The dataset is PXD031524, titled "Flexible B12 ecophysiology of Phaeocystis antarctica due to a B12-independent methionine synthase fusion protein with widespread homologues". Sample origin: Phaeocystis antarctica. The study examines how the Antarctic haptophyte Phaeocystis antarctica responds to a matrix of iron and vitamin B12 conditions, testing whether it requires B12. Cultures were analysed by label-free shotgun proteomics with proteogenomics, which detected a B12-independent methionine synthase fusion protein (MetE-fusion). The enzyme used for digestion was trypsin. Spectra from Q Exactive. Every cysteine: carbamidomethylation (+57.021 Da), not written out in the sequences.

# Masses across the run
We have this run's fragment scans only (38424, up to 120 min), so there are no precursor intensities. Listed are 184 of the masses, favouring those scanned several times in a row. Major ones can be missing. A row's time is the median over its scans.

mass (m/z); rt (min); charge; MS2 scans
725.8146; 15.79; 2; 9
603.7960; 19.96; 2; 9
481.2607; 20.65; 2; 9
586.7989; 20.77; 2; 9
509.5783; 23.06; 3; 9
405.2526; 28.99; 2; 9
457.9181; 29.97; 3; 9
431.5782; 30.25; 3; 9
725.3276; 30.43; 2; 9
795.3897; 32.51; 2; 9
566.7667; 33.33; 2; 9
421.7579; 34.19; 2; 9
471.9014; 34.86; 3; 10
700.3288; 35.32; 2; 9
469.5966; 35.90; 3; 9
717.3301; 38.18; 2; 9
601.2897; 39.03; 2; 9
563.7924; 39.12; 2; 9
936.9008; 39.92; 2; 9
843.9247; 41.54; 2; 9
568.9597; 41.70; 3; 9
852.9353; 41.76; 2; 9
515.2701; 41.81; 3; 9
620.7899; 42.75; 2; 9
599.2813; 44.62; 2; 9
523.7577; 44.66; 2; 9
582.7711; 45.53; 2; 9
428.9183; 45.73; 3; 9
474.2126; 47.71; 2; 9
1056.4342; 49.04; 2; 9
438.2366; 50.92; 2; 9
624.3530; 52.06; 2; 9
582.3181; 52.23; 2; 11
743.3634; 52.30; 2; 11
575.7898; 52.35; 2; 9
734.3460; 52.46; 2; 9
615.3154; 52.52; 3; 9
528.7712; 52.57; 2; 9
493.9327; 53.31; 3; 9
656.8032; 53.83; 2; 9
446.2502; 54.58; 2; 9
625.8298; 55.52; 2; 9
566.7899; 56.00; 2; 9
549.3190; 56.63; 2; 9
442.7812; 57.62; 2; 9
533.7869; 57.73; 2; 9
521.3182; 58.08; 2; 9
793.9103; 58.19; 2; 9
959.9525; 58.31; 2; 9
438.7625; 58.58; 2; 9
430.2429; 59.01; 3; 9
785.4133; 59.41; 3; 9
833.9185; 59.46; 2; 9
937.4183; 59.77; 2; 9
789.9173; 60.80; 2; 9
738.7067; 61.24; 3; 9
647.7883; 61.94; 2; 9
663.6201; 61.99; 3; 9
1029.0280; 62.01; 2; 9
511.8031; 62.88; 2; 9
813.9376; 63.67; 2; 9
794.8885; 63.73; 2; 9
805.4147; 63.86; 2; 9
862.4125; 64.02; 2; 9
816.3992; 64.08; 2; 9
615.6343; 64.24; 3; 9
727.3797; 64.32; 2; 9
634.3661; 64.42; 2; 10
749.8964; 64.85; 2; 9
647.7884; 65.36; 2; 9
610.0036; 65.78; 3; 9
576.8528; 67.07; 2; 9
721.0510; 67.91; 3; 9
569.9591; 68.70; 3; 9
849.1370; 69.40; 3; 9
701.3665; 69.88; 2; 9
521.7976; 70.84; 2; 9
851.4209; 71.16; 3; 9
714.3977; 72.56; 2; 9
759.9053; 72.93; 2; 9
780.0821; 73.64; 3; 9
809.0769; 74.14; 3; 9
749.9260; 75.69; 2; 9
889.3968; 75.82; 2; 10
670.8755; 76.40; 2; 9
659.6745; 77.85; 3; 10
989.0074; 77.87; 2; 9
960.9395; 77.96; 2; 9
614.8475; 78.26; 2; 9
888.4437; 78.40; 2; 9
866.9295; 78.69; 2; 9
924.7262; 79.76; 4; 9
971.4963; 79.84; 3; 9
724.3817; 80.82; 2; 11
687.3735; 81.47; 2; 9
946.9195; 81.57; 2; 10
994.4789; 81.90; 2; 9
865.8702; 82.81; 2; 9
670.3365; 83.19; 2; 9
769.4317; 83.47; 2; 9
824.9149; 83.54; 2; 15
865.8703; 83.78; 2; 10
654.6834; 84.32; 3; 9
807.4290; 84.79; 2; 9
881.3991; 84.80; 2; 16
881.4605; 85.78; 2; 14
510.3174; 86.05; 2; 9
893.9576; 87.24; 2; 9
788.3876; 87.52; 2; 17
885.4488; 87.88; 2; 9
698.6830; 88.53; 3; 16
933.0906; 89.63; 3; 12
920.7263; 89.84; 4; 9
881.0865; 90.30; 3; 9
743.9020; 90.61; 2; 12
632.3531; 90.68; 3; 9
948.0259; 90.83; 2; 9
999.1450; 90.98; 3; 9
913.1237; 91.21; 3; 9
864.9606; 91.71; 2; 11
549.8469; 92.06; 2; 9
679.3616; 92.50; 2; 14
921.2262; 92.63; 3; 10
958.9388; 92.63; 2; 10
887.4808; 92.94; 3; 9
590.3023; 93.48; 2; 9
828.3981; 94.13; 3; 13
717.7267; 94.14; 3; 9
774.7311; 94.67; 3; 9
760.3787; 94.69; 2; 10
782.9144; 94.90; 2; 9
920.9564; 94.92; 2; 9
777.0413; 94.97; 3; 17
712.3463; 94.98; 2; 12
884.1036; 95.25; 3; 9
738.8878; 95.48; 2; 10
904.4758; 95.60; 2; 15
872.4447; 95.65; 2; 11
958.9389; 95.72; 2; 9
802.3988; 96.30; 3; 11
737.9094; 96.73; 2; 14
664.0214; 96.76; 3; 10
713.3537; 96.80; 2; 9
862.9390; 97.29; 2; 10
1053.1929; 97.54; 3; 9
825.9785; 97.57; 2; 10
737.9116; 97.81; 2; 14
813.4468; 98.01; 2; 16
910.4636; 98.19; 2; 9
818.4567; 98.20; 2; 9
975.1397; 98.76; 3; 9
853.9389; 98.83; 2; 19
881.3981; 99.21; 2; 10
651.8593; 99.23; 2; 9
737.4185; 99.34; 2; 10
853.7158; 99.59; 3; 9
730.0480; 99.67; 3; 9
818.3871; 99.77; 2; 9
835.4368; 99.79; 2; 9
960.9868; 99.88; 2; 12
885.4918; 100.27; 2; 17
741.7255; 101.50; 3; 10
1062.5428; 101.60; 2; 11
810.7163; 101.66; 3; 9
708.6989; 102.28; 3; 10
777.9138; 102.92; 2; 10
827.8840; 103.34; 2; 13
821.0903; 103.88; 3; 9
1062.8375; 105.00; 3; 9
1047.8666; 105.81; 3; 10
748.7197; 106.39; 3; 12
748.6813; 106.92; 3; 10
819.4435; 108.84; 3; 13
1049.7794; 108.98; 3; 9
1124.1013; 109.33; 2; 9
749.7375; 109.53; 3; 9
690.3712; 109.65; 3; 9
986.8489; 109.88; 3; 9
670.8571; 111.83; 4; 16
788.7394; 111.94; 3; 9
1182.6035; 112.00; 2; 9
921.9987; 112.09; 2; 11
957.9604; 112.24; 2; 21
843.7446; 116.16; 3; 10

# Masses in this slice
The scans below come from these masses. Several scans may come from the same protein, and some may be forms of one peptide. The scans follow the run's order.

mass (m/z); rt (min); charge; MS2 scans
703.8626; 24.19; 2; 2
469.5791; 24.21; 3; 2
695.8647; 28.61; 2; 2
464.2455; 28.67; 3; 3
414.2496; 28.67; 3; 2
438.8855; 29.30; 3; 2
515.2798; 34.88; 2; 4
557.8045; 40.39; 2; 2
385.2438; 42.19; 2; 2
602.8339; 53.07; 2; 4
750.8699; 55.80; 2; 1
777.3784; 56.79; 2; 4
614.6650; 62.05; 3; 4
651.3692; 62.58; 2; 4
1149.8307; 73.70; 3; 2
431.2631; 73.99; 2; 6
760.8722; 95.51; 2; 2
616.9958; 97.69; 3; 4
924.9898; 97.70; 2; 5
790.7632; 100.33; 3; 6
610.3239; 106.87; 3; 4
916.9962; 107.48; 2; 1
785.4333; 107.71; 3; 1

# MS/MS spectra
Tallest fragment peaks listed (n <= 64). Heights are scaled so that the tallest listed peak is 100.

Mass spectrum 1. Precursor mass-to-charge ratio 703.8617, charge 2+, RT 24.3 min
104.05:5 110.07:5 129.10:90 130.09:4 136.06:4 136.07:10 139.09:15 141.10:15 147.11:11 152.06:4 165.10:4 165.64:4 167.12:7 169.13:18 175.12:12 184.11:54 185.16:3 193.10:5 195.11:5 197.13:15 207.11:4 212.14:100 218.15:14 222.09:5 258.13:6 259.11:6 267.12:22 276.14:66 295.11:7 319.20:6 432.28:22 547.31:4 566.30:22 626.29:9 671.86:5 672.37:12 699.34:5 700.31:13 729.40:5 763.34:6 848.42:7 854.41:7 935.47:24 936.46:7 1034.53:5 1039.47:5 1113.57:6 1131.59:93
Proposed sequence: M(ox)KPVSTEADLTAK - high
Protein: ABC transporter domain-containing protein (PANT1444_LOCUS2853, A0A7S0E382)
Identified fragments: 212.14 b2-CH4SO, 1131.59 y11, 129.10 y1-H2O, 276.14 b2, 935.47 y9, 432.28 y4, 566.30 y11++, 218.15 y2, 147.11 y1, 1113.57 y11-H2O, 258.13 b2-H2O, 259.11 b2-NH3, 319.20 y3, 1034.53 y10, 671.86 precursor-CH4SO++, 104.05 imm. M, 547.31 y5, 130.09 y1-NH3

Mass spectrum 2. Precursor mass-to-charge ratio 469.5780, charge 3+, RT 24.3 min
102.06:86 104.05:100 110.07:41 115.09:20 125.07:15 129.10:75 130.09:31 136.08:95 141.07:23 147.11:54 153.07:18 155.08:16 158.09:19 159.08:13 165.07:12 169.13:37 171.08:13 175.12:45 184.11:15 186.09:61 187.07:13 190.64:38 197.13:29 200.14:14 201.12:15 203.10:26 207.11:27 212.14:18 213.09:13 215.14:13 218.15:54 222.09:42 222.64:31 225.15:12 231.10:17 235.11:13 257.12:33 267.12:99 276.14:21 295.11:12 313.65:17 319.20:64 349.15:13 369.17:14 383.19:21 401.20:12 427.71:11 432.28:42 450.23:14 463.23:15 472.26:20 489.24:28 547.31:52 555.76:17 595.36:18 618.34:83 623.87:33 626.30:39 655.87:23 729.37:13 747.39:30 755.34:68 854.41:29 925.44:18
Same neutral mass as scan 1, in a different charge state and at about the same time. The peaks in common include scan 1's b2, y1, y2, y3, y4 and y5.
Proposed sequence: M(ox)KPVSTEADLTAK - high
Protein: ABC transporter domain-containing protein (PANT1444_LOCUS2853, A0A7S0E382)
Identified fragments: 104.05 imm. M, 102.06 imm. E, 618.34 y6, 129.10 y1-H2O, 319.20 y3, 147.11 y1, 218.15 y2, 547.31 y5, 432.28 y4, 130.09 y1-NH3, 747.39 y7, 276.14 b2, 472.26 b4, 212.14 b2-CH4SO, 201.12 y2-NH3, 200.14 y2-H2O, 729.37 y7-H2O, 401.20 internal ADLT

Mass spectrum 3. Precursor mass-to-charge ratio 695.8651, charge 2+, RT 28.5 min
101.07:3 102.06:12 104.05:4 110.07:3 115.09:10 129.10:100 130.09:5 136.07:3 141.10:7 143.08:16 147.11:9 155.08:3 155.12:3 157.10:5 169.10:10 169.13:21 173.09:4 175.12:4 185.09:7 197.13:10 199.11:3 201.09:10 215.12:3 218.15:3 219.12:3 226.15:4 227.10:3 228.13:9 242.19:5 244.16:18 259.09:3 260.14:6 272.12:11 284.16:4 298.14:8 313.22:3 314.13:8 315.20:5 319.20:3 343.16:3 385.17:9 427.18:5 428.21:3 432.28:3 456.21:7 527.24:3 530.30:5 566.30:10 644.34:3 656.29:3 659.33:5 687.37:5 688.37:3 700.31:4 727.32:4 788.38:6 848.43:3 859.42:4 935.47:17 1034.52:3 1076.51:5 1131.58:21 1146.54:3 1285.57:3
Compared with scan 1, the neutral mass is about 15.99 Da lighter. Recurring here: scan 1's y1, y2, y3, y4, y9, y10, y11 and y11++. Shifted by that mass: that scan's b2 to 260.14.
Proposed sequence: MKPVSTEADLTAK - high
Protein: ABC transporter domain-containing protein (PANT1444_LOCUS2853, A0A7S0E382)
Identified fragments: 129.10 y1-H2O, 1131.58 y11, 935.47 y9, 102.06 imm. E, 566.30 y11++, 147.11 y1, 260.14 b2, 130.09 y1-NH3, 104.05 imm. M, 1034.52 y10, 848.43 y8, 432.28 y4, 319.20 y3, 218.15 y2, 644.34 b6

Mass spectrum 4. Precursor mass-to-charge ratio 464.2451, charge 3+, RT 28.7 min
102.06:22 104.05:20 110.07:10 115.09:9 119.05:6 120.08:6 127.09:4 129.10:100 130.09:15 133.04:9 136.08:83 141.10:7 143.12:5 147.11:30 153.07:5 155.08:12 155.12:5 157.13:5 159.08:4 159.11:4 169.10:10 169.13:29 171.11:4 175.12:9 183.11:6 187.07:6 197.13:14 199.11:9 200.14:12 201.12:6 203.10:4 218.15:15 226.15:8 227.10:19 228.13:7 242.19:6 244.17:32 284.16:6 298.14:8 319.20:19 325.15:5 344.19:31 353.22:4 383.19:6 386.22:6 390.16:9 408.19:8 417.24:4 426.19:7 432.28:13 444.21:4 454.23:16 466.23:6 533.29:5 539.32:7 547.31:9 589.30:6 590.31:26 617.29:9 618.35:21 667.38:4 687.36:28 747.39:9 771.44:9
Same neutral mass as scan 3, in a different charge state and at about the same time. Recurring here: scan 3's y1, y2, y3 and y4.
Proposed sequence: MKPVSTEADLTAK - high
Protein: ABC transporter domain-containing protein (PANT1444_LOCUS2853, A0A7S0E382)
Identified fragments: 129.10 y1-H2O, 147.11 y1, 102.06 imm. E, 618.35 y6, 104.05 imm. M, 319.20 y3, 130.09 y1-NH3, 218.15 y2, 432.28 y4, 200.14 y2-H2O, 547.31 y5, 747.39 y7, 201.12 y2-NH3

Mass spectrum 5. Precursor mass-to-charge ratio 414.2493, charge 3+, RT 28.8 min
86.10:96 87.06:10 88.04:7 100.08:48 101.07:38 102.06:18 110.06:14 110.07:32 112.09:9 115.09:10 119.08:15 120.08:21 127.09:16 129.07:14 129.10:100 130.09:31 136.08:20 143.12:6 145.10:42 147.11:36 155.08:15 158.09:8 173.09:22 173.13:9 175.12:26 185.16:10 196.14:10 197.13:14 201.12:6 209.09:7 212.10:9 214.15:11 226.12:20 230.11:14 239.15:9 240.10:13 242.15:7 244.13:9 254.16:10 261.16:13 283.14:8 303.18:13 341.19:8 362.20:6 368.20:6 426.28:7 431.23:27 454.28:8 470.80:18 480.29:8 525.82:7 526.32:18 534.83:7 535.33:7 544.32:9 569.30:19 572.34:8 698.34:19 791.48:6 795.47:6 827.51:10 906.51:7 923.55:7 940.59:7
Proposed sequence: ATQLVRPLTNK - high
Protein: ABC transporter domain-containing protein (PANT1444_LOCUS2853, A0A7S0E382)
Identified fragments: 129.10 y1-H2O, 86.10 imm. L/I, 145.10 a2, 101.07 imm. Q, 147.11 y1, 130.09 y1-NH3, 173.09 b2, 526.32 y9-NH3++, 470.80 y8++, 155.08 b2-H2O, 261.16 y2, 827.51 y7, 87.06 imm. N, 244.13 y2-NH3, 112.09 imm. R-NH3, 283.14 b3-H2O, 572.34 y5, 535.33 y9++ iso1, 534.83 y9++, 940.59 y8, 525.82 y9-H2O++, 362.20 y3

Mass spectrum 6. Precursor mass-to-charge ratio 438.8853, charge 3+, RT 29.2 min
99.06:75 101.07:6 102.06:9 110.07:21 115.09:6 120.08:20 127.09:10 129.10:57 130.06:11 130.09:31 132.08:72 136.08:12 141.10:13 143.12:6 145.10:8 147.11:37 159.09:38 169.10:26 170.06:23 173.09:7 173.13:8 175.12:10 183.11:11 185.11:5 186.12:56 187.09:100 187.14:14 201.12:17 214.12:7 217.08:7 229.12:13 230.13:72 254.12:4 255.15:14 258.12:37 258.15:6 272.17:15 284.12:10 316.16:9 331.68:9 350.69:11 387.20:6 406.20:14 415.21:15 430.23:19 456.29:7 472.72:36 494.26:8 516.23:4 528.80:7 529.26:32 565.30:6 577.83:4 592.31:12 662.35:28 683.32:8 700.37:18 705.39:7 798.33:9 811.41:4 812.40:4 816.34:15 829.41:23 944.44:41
Proposed sequence: AWIDENRPGEK - high
Protein: Obg-like ATPase 1 (PANT1444_LOCUS9628, A0A7S0HH91)
Identified fragments: 230.13 a2, 129.10 y1-H2O, 944.44 y8, 159.09 imm. W, 258.12 b2, 147.11 y1, 472.72 y8++, 529.26 y9++, 130.09 y1-NH3, 829.41 y7, 430.23 y4, 700.37 y6, 415.21 y7++, 406.20 y7-H2O++, 350.69 y6++, 284.12 internal PGE, 102.06 imm. E, 258.15 y2-H2O, 811.41 y7-H2O, 812.40 y7-NH3

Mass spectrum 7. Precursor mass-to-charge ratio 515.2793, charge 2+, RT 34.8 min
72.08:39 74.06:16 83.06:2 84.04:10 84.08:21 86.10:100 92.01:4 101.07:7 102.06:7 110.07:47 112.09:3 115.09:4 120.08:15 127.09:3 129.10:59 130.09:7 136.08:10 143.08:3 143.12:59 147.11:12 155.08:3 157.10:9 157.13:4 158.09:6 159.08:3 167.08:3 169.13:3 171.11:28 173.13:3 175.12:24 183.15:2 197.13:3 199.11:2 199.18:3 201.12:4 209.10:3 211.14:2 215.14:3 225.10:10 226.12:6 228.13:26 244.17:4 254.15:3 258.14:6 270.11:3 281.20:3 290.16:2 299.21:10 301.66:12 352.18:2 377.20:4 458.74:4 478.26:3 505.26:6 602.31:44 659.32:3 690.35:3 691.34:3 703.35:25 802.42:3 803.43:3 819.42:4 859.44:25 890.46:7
Proposed sequence: GLGVTPQMAR - high
Protein: ABC transporter domain-containing protein (PANT1444_LOCUS2853, A0A7S0E382)
Identified fragments: 86.10 imm. L/I, 143.12 a2, 129.10 internal GV-CO, 602.31 y5, 72.08 imm. V, 171.11 b2, 228.13 b3, 703.35 y6, 859.44 y8, 175.12 y1, 74.06 imm. T, 301.66 y5++, 84.04 imm. Q-NH3, 157.10 internal GV, 101.07 imm. Q, 158.09 y1-NH3, 505.26 y4, 258.14 internal GVT, 226.12 internal PQ, 377.20 y3, 201.12 internal VT, 173.13 internal VT-CO, 802.42 y7, 112.09 imm. R-NH3, 199.11 internal TP, 352.18 y6++

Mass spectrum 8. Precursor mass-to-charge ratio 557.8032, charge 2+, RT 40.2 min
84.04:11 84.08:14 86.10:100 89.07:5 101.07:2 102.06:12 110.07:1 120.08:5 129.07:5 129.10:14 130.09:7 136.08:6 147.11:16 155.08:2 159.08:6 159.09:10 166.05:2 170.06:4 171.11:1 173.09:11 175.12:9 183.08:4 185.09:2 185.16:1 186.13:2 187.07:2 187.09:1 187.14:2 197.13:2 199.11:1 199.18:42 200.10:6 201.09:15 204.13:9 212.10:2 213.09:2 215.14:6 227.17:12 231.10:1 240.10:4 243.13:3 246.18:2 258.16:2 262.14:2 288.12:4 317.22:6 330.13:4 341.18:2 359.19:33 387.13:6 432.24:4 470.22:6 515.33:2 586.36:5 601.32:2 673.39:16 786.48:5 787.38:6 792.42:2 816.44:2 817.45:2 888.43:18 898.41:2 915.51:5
Proposed sequence: LLTGELEPDK - high
Protein: ABC transporter domain-containing protein (PANT1444_LOCUS2853, A0A7S0E382)
Identified fragments: 86.10 imm. L/I, 199.18 a2, 359.19 y3, 888.43 y8, 147.11 y1, 129.10 y1-H2O, 84.08 imm. K-NH3, 227.17 b2, 102.06 imm. E, 84.04 imm. E-H2O, 130.09 y1-NH3, 159.08 internal TG, 787.38 y7, 215.14 internal LT, 470.22 y4-H2O, 288.12 internal TGE, 243.13 internal EL, 262.14 y2, 341.18 y3-H2O, 601.32 y5, 187.07 internal GE, 185.09 internal PD-CO, 187.14 internal LT-CO, 213.09 internal PD, 197.13 internal LT-H2O

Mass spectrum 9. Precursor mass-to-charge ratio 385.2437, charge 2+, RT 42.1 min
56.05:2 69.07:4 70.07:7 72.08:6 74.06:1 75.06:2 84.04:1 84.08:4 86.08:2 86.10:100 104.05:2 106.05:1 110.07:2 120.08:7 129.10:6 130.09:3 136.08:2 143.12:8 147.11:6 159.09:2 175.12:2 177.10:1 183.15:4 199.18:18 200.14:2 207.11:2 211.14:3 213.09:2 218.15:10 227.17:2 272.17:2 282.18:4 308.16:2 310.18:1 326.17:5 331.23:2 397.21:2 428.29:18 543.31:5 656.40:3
Proposed sequence: IIDPLAK - high
Protein: Obg-like ATPase 1 (PANT1444_LOCUS9628, A0A7S0HH91)
Identified fragments: 86.10 imm. L/I, 199.18 a2, 428.29 y4, 218.15 y2, 70.07 imm. P, 129.10 y1-H2O, 147.11 y1, 543.31 y5, 326.17 internal IDP, 84.08 imm. K-NH3, 183.15 internal PL-CO, 282.18 internal PLA, 211.14 internal PL, 130.09 y1-NH3, 656.40 y6, 331.23 y3, 227.17 b2, 397.21 internal DPLA, 213.09 internal DP, 200.14 y2-H2O

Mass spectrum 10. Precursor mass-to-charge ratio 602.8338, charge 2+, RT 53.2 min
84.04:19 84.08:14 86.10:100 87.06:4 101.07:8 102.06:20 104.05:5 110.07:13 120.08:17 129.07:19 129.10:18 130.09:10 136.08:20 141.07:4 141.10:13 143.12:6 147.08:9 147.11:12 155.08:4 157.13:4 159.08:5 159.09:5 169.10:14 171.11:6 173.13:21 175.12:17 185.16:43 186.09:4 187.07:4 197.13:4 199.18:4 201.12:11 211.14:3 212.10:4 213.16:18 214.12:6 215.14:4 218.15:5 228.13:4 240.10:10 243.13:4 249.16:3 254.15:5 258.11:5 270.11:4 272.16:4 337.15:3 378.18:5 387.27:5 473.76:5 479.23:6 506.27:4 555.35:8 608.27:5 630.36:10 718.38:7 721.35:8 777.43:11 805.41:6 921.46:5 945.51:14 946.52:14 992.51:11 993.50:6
Proposed sequence: VIASLLETCAK - high
Protein: ABC transporter domain-containing protein (PANT1444_LOCUS2853, A0A7S0E382)
Identified fragments: 86.10 imm. L/I, 185.16 a2, 102.06 imm. E, 84.04 imm. E-H2O, 129.10 y1-H2O, 213.16 b2, 84.08 imm. K-NH3, 147.11 y1, 201.12 y2-NH3, 992.51 y9, 130.09 y1-NH3, 721.35 y6, 479.23 y4, 608.27 y5, 378.18 y3, 218.15 y2, 254.15 internal IAS-H2O, 921.46 y8, 272.16 internal IAS

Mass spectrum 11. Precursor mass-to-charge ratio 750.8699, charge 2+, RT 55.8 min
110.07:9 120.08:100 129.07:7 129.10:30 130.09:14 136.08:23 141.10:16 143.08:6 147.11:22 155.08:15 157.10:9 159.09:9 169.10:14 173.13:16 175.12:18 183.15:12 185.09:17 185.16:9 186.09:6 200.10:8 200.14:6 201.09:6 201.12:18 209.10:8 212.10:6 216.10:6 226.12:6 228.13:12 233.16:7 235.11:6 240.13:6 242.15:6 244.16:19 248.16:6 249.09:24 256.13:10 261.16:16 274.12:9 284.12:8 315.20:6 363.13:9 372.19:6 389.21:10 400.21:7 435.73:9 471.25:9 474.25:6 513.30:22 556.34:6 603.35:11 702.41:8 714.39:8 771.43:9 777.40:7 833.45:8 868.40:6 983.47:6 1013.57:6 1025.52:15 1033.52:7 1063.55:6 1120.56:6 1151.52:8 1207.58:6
Proposed sequence: M(ox)TNITFTYPTAPK - high
Protein: ABC transporter domain-containing protein (PANT1444_LOCUS2853, A0A7S0E382)
Identified fragments: 120.08 imm. F, 129.10 y1-H2O, 249.09 b2, 136.08 imm. Y, 513.30 y5, 147.11 y1, 244.16 y2, 185.09 b2-CH4SO, 1025.52 y9, 130.09 y1-NH3, 389.21 y7++, 363.13 b3, 777.40 y7, 315.20 y3

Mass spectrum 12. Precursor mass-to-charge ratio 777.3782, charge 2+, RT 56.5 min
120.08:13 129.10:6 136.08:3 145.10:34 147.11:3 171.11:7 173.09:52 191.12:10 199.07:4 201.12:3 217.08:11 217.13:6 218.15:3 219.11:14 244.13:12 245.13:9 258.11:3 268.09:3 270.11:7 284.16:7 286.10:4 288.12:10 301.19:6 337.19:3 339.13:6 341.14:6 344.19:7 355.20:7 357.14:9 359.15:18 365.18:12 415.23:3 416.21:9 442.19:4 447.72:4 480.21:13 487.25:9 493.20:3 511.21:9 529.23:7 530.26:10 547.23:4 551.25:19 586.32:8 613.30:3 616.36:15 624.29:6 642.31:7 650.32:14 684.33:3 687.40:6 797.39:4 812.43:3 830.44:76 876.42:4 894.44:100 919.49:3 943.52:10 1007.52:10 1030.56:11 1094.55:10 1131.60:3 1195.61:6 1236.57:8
Proposed sequence: FAVDDSTMAPASLTK - medium
Protein: ABC transporter domain-containing protein (PANT1444_LOCUS2853, A0A7S0E382), if the peptide is right
Identified fragments: 616.36 y6, 219.11 b2, 120.08 imm. F, 191.12 a2, 1236.57 y12, 129.10 y1-H2O, 687.40 y7, 147.11 y1, 919.49 y9

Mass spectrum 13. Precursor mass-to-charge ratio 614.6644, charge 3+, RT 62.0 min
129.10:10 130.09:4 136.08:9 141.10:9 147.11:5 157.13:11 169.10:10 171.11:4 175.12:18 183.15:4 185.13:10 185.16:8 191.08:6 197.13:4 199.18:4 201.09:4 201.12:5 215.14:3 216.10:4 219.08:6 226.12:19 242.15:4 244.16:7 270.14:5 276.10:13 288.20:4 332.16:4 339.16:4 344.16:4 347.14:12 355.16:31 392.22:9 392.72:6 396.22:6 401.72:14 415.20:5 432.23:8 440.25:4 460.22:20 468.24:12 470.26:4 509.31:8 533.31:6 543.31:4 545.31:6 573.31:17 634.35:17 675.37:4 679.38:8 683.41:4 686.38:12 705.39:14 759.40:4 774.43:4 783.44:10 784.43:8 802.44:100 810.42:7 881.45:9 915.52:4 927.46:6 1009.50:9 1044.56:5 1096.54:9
Proposed sequence: AIANQQVEGFPPATELR at M+1 - low
Protein: ABC transporter domain-containing protein (PANT1444_LOCUS2853, A0A7S0E382), if the peptide is right
Identified fragments: 175.12 y1, 686.38 y6, 157.13 a2, 783.44 y7, 185.13 b2, 392.22 y7++, 288.20 y2

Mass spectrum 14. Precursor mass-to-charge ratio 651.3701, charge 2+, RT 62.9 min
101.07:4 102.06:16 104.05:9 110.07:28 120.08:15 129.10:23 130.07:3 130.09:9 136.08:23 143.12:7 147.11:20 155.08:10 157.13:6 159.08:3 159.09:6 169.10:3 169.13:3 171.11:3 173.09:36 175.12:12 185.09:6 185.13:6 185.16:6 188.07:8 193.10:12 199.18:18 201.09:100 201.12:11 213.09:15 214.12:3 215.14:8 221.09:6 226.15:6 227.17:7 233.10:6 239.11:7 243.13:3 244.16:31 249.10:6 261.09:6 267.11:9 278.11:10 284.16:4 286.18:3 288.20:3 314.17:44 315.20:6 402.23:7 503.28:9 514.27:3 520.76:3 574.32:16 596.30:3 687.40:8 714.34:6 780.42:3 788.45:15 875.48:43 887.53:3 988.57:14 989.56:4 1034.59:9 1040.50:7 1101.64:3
Proposed sequence: AELLSTLATSAPK - high
Protein: ABC transporter domain-containing protein (PANT1444_LOCUS2853, A0A7S0E382)
Identified fragments: 201.09 b2, 314.17 b3, 875.48 y9, 173.09 a2, 244.16 y2, 129.10 y1-H2O, 147.11 y1, 199.18 internal LL-CO, 102.06 imm. E, 574.32 y6, 788.45 y8, 988.57 y10, 201.12 internal LS, 503.28 y5, 130.09 y1-NH3, 687.40 y7, 215.14 internal TL, 402.23 y4, 227.17 internal LL, 226.15 y2-H2O, 185.13 internal LA, 157.13 internal LA-CO, 315.20 y3, 286.18 a3, 169.10 internal AP, 243.13 internal EL, 159.08 internal SA, 1101.64 y11

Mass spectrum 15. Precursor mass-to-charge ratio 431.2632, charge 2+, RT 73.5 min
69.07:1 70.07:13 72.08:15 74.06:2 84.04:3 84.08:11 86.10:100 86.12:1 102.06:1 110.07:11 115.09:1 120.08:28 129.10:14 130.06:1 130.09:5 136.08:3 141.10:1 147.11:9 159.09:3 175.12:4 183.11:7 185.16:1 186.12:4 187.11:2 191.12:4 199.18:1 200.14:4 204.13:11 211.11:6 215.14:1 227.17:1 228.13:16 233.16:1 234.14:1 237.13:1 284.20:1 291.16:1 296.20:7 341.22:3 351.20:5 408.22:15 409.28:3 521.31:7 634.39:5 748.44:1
Proposed sequence: LNLLGFGK - high
Protein: ABC transporter domain-containing protein (PANT1444_LOCUS2853, A0A7S0E382)
Identified fragments: 86.10 imm. L/I, 120.08 imm. F, 228.13 b2, 408.22 y4, 129.10 y1-H2O, 204.13 y2, 84.08 imm. K-NH3, 147.11 y1, 521.31 y5, 211.11 b2-NH3, 634.39 y6, 130.09 y1-NH3, 351.20 y3, 186.12 y2-H2O, 200.14 a2, 341.22 b3, 187.11 y2-NH3, 227.17 internal LL, 284.20 internal LLG, 199.18 internal LL-CO, 748.44 y7

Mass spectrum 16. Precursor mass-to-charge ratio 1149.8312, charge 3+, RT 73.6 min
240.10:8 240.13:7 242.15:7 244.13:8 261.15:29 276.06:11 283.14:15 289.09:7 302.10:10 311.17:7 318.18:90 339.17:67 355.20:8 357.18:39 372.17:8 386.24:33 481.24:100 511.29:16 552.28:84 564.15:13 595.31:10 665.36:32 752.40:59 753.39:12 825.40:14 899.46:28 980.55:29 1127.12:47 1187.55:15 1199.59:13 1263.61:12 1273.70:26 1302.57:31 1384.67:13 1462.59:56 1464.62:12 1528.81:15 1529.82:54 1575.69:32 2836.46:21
Proposed sequence: EVQIEEEKEEADDAEQLCDCQFSLAYGNK - fairly high
Protein: ABC transporter domain-containing protein (PANT1444_LOCUS2853, A0A7S0E382)
Identified fragments: 481.24 y4, 318.18 y3, 552.28 y5, 339.17 b3-H2O, 752.40 y7, 1462.59 y12, 357.18 b3, 1575.69 y13, 665.36 y6, 1302.57 y11, 261.15 y2, 899.46 y8, 1187.55 y10, 564.15 internal CDCQ, 276.06 internal CD, 302.10 internal ADD, 244.13 y2-NH3, 372.17 internal IEE, 289.09 internal CQ, 242.15 internal QI

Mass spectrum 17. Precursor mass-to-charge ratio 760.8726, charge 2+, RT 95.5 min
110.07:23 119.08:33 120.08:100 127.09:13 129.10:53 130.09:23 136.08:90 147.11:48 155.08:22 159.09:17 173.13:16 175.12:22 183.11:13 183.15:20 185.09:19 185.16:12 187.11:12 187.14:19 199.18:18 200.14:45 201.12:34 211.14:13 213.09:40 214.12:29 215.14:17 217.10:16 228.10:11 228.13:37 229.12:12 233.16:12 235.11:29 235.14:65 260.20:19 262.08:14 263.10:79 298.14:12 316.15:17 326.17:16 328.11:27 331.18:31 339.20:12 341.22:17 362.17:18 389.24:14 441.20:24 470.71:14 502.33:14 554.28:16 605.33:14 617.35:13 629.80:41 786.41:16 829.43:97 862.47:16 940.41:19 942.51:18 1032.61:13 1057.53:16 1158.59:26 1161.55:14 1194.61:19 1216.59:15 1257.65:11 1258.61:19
Proposed sequence: YVPDLM(ox)SYFELK - high
Protein: ABC transporter domain-containing protein (PANT1444_LOCUS2853, A0A7S0E382)
Identified fragments: 120.08 imm. F, 136.08 imm. Y, 235.14 a2, 129.10 y1-H2O, 147.11 y1, 629.80 y10++, 130.09 y1-NH3, 1194.61 y10-CH4SO, 1258.61 y10, 260.20 y2, 326.17 internal PDL, 786.41 y6, 1161.55 y9, 389.24 y3

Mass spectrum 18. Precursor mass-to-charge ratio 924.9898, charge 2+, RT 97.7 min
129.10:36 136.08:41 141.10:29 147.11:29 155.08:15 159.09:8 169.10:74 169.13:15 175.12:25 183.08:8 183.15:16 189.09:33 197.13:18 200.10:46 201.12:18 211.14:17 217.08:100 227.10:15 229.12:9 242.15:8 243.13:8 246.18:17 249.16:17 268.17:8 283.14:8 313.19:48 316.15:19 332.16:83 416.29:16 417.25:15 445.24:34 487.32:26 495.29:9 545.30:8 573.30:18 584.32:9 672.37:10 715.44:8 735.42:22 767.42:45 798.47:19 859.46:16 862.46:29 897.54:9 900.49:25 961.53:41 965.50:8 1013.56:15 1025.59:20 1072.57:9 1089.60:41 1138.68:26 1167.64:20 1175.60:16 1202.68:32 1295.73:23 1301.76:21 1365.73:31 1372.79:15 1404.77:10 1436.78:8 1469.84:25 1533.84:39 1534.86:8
Proposed sequence: SEVPAYLQVM(ox)DIAGLVK - high
Protein: Obg-like ATPase 1 (PANT1444_LOCUS9628, A0A7S0HH91)
Identified fragments: 217.08 b2, 332.16 internal PAY, 767.42 y14++, 961.53 y9, 1089.60 y10, 136.08 imm. Y, 1533.84 y14, 129.10 y1-H2O, 445.24 internal PAYL, 189.09 a2, 1202.68 y11, 1365.73 y12, 862.46 y8, 147.11 y1, 487.32 y5, 1138.68 y11-CH4SO, 1469.84 y14-CH4SO, 735.42 y14-CH4SO++, 316.15 b3, 798.47 y8-CH4SO, 573.30 internal PAYLQ, 246.18 y2, 416.29 y4, 1372.79 y13-CH4SO, 672.37 internal PAYLQV, 897.54 y9-CH4SO, 1072.57 y10-NH3, 545.30 y10++, 242.15 internal IAG, 715.44 y7, 268.17 internal VPA, 1436.78 y13

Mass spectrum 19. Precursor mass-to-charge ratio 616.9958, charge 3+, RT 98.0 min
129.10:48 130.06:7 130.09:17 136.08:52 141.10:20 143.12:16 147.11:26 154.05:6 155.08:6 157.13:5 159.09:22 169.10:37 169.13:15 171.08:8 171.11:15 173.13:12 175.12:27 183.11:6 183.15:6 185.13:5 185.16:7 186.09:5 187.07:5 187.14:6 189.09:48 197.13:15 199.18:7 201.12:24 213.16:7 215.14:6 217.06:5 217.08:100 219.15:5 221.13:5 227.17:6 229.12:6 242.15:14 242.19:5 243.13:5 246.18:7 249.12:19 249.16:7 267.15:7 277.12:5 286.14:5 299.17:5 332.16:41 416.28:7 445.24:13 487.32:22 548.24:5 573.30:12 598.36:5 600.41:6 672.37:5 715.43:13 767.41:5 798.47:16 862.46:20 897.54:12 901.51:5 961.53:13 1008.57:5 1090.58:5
Same neutral mass as scan 18, in a different charge state and at about the same time. The peaks in common include scan 18's y1, y2, y4, y5, y7, y8, y9 and y14++.
Proposed sequence: SEVPAYLQVM(ox)DIAGLVK - high
Protein: Obg-like ATPase 1 (PANT1444_LOCUS9628, A0A7S0HH91)
Identified fragments: 217.08 b2, 136.08 imm. Y, 189.09 a2, 129.10 y1-H2O, 332.16 internal PAY, 147.11 y1, 487.32 y5, 862.46 y8, 130.09 y1-NH3, 798.47 y8-CH4SO, 242.15 internal IAG, 961.53 y9, 445.24 internal PAYL, 715.43 y7, 573.30 internal PAYLQ, 897.54 y9-CH4SO, 416.28 y4, 246.18 y2, 600.41 y6, 767.41 y14++

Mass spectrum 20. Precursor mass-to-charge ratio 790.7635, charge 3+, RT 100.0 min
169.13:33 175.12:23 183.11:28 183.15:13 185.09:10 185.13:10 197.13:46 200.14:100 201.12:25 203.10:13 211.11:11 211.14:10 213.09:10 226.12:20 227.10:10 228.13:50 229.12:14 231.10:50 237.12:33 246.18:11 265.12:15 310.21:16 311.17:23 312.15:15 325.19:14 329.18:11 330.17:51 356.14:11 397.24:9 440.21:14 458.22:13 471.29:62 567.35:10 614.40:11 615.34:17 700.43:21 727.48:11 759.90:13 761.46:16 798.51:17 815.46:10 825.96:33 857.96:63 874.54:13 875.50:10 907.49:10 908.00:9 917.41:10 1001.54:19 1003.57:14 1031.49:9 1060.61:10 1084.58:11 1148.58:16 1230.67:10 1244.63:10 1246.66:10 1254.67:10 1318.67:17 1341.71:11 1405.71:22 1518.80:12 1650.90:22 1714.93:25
Proposed sequence: NLTEVVPVLSGLM(ox)WDTKPQVK - high
Protein: ABC transporter domain-containing protein (PANT1444_LOCUS2853, A0A7S0E382)
Identified fragments: 200.14 a2, 857.96 y15++, 471.29 y4, 330.17 internal TEV, 228.13 b2, 231.10 internal TE, 197.13 internal VP, 169.13 internal VP-CO, 825.96 y15-CH4SO++, 183.11 internal LS-H2O, 201.12 internal LS, 1714.93 y15, 311.17 b3-H2O, 1405.71 y12, 700.43 y6, 226.12 internal PQ, 1001.54 y8, 1318.67 y11, 310.21 internal PVL, 1148.58 y9, 312.15 b3-NH3, 229.12 internal EV, 440.21 b4-H2O, 325.19 internal PQV, 759.90 y13++, 203.10 internal TE-CO, 458.22 b4, 1518.80 y13, 329.18 b3, 211.11 b2-NH3, 246.18 y2, 1341.71 y12-CH4SO, 907.49 y16++, 1244.63 y10-NH3, 815.46 y7, 567.35 internal PVLSGL, 1254.67 y11-CH4SO, 213.09 internal TE-H2O, 397.24 internal PVLS

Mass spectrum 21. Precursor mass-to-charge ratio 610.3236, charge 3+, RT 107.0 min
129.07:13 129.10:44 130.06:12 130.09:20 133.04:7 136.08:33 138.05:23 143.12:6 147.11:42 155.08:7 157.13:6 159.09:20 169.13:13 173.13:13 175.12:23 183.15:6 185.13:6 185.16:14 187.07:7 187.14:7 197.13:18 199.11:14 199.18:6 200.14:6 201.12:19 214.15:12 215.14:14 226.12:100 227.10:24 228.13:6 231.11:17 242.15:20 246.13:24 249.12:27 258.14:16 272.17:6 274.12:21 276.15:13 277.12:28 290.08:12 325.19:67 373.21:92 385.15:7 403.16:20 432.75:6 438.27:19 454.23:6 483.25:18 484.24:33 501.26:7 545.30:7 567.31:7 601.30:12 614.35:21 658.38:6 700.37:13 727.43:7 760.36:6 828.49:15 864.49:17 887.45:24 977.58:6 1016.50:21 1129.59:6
Proposed sequence: EFVPQVIECILQPEK - high
Protein: ABC transporter domain-containing protein (PANT1444_LOCUS2853, A0A7S0E382)
Identified fragments: 373.21 y3, 325.19 internal VPQ, 129.10 y1-H2O, 147.11 y1, 484.24 y4-NH3, 277.12 b2, 249.12 a2, 887.45 y7, 614.35 y5, 1016.50 y8, 130.09 y1-NH3, 403.16 internal IEC, 438.27 internal PQVI, 483.25 y4-H2O, 258.14 y2-H2O, 276.15 y2, 700.37 b6, 601.30 b5, 567.31 internal PQVIE, 385.15 internal IEC-H2O, 501.26 y4, 133.04 imm. C(cam), 727.43 y6, 1129.59 y9

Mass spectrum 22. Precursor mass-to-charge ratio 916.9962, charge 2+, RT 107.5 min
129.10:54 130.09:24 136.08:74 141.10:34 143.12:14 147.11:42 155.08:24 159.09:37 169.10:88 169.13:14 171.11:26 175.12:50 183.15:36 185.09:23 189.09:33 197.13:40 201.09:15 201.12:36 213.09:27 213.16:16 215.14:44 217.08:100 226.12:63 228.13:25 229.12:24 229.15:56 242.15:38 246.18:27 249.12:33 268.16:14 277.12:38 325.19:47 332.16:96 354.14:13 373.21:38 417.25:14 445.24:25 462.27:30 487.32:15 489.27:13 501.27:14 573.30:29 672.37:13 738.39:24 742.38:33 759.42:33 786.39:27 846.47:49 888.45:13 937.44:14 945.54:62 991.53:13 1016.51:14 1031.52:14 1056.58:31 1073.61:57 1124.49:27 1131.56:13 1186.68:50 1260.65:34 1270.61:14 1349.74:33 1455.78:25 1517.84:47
Compared with scan 18, the neutral mass is about 15.99 Da lighter. The peaks in common include that scan's b2, y1, y2 and y5. Shifted by that mass: that scan's y8 to 846.47, y9 to 945.54, y10 to 1073.61, y11 to 1186.68, y12 to 1349.74.
Proposed sequence: SEVPAYLQVMDIAGLVK - high
Protein: Obg-like ATPase 1 (PANT1444_LOCUS9628, A0A7S0HH91)
Identified fragments: 217.08 b2, 332.16 internal PAY, 136.08 imm. Y, 945.54 y9, 1073.61 y10, 229.15 y2-NH3, 129.10 y1-H2O, 1186.68 y11, 846.47 y8, 1517.84 y14, 147.11 y1, 242.15 internal IAG, 742.38 b7-H2O, 759.42 y14++, 189.09 a2, 1349.74 y12, 1056.58 y10-NH3, 573.30 internal PAYLQ, 246.18 y2, 130.09 y1-NH3, 487.32 y5, 268.16 internal VPA, 672.37 internal PAYLQV, 888.45 b8

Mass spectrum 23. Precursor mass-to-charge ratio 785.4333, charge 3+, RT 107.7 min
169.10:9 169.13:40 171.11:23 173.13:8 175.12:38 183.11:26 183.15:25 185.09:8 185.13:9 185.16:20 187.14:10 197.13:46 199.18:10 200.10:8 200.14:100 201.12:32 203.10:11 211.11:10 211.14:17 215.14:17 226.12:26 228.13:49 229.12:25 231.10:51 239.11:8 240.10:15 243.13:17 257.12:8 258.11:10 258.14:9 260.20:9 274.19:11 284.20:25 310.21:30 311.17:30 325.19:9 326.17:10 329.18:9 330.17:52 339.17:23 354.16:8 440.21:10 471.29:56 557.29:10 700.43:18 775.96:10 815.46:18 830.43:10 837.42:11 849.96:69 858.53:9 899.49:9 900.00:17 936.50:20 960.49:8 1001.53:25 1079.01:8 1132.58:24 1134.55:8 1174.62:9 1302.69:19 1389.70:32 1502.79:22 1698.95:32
Compared with scan 20, the neutral mass is about 15.99 Da lighter. The peaks in common include that scan's b2, b3, y4, y6, y7 and y8. Moved by the same mass: that scan's y9 to 1132.58, y11 to 1302.69, y12 to 1389.70, y13 to 1502.79, y15 to 1698.95.
Proposed sequence: NLTEVVPVLSGLMWDTKPQVK - high
Protein: ABC transporter domain-containing protein (PANT1444_LOCUS2853, A0A7S0E382)
Identified fragments: 200.14 a2, 849.96 y15++, 471.29 y4, 330.17 internal TEV, 228.13 b2, 1389.70 y12, 1698.95 y15, 310.21 internal PVL, 311.17 b3-H2O, 1001.53 y8, 1132.58 y9, 1502.79 y13, 1302.69 y11, 815.46 y7, 700.43 y6, 900.00 y16++ iso1, 440.21 b4-H2O, 211.11 b2-NH3, 557.29 b5, 258.14 internal LSG, 329.18 b3, 899.49 y16++, 325.19 internal PQV

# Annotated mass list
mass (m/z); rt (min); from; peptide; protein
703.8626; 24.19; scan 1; M(ox)KPVSTEADLTAK; ABC transporter domain-containing protein (A0A7S0E382)
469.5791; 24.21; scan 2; M(ox)KPVSTEADLTAK; ABC transporter domain-containing protein (A0A7S0E382)
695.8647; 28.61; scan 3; MKPVSTEADLTAK; ABC transporter domain-containing protein (A0A7S0E382)
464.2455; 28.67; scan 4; MKPVSTEADLTAK; ABC transporter domain-containing protein (A0A7S0E382)
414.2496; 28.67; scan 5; ATQLVRPLTNK; ABC transporter domain-containing protein (A0A7S0E382)
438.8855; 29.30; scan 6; AWIDENRPGEK; Obg-like ATPase 1 (A0A7S0HH91)
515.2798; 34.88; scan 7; GLGVTPQMAR; ABC transporter domain-containing protein (A0A7S0E382)
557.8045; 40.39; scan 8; LLTGELEPDK; ABC transporter domain-containing protein (A0A7S0E382)
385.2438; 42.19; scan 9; IIDPLAK; Obg-like ATPase 1 (A0A7S0HH91)
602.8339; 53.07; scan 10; VIASLLETCAK; ABC transporter domain-containing protein (A0A7S0E382)
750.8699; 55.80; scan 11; M(ox)TNITFTYPTAPK; ABC transporter domain-containing protein (A0A7S0E382)
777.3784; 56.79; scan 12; FAVDDSTMAPASLTK (uncertain); ABC transporter domain-containing protein (A0A7S0E382), if the peptide is right
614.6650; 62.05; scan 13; AIANQQVEGFPPATELR at M+1 (only a guess); ABC transporter domain-containing protein (A0A7S0E382), if the peptide is right
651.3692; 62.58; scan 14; AELLSTLATSAPK; ABC transporter domain-containing protein (A0A7S0E382)
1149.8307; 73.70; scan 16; EVQIEEEKEEADDAEQLCDCQFSLAYGNK; ABC transporter domain-containing protein (A0A7S0E382)
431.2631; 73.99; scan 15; LNLLGFGK; ABC transporter domain-containing protein (A0A7S0E382)
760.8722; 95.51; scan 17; YVPDLM(ox)SYFELK; ABC transporter domain-containing protein (A0A7S0E382)
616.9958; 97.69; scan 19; SEVPAYLQVM(ox)DIAGLVK; Obg-like ATPase 1 (A0A7S0HH91)
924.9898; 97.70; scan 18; SEVPAYLQVM(ox)DIAGLVK; Obg-like ATPase 1 (A0A7S0HH91)
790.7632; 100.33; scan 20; NLTEVVPVLSGLM(ox)WDTKPQVK; ABC transporter domain-containing protein (A0A7S0E382)
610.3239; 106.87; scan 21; EFVPQVIECILQPEK; ABC transporter domain-containing protein (A0A7S0E382)
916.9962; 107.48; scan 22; SEVPAYLQVMDIAGLVK; Obg-like ATPase 1 (A0A7S0HH91)
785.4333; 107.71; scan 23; NLTEVVPVLSGLMWDTKPQVK; ABC transporter domain-containing protein (A0A7S0E382)

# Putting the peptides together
- Scans 1, 2, 3, 4, 5, 7, 8, 10, 11, 14, 15, 16, 17, 20, 21 and 23: 12 peptides of ABC transporter domain-containing protein (PANT1444_LOCUS2853, A0A7S0E382). These scans cover residues 110-122, 155-167, 172-192, 213-227, 402-441, 518-527, 643-654, 681-693, 725-734, 856-863 and 876-886 of its 1064 residues. Scans 12 and 13 may belong here too.
- Scans 6, 9, 18, 19 and 22: 3 peptides of Obg-like ATPase 1 (PANT1444_LOCUS9628, A0A7S0HH91). These scans cover residues 81-97, 166-172 and 252-262 of its 406 residues.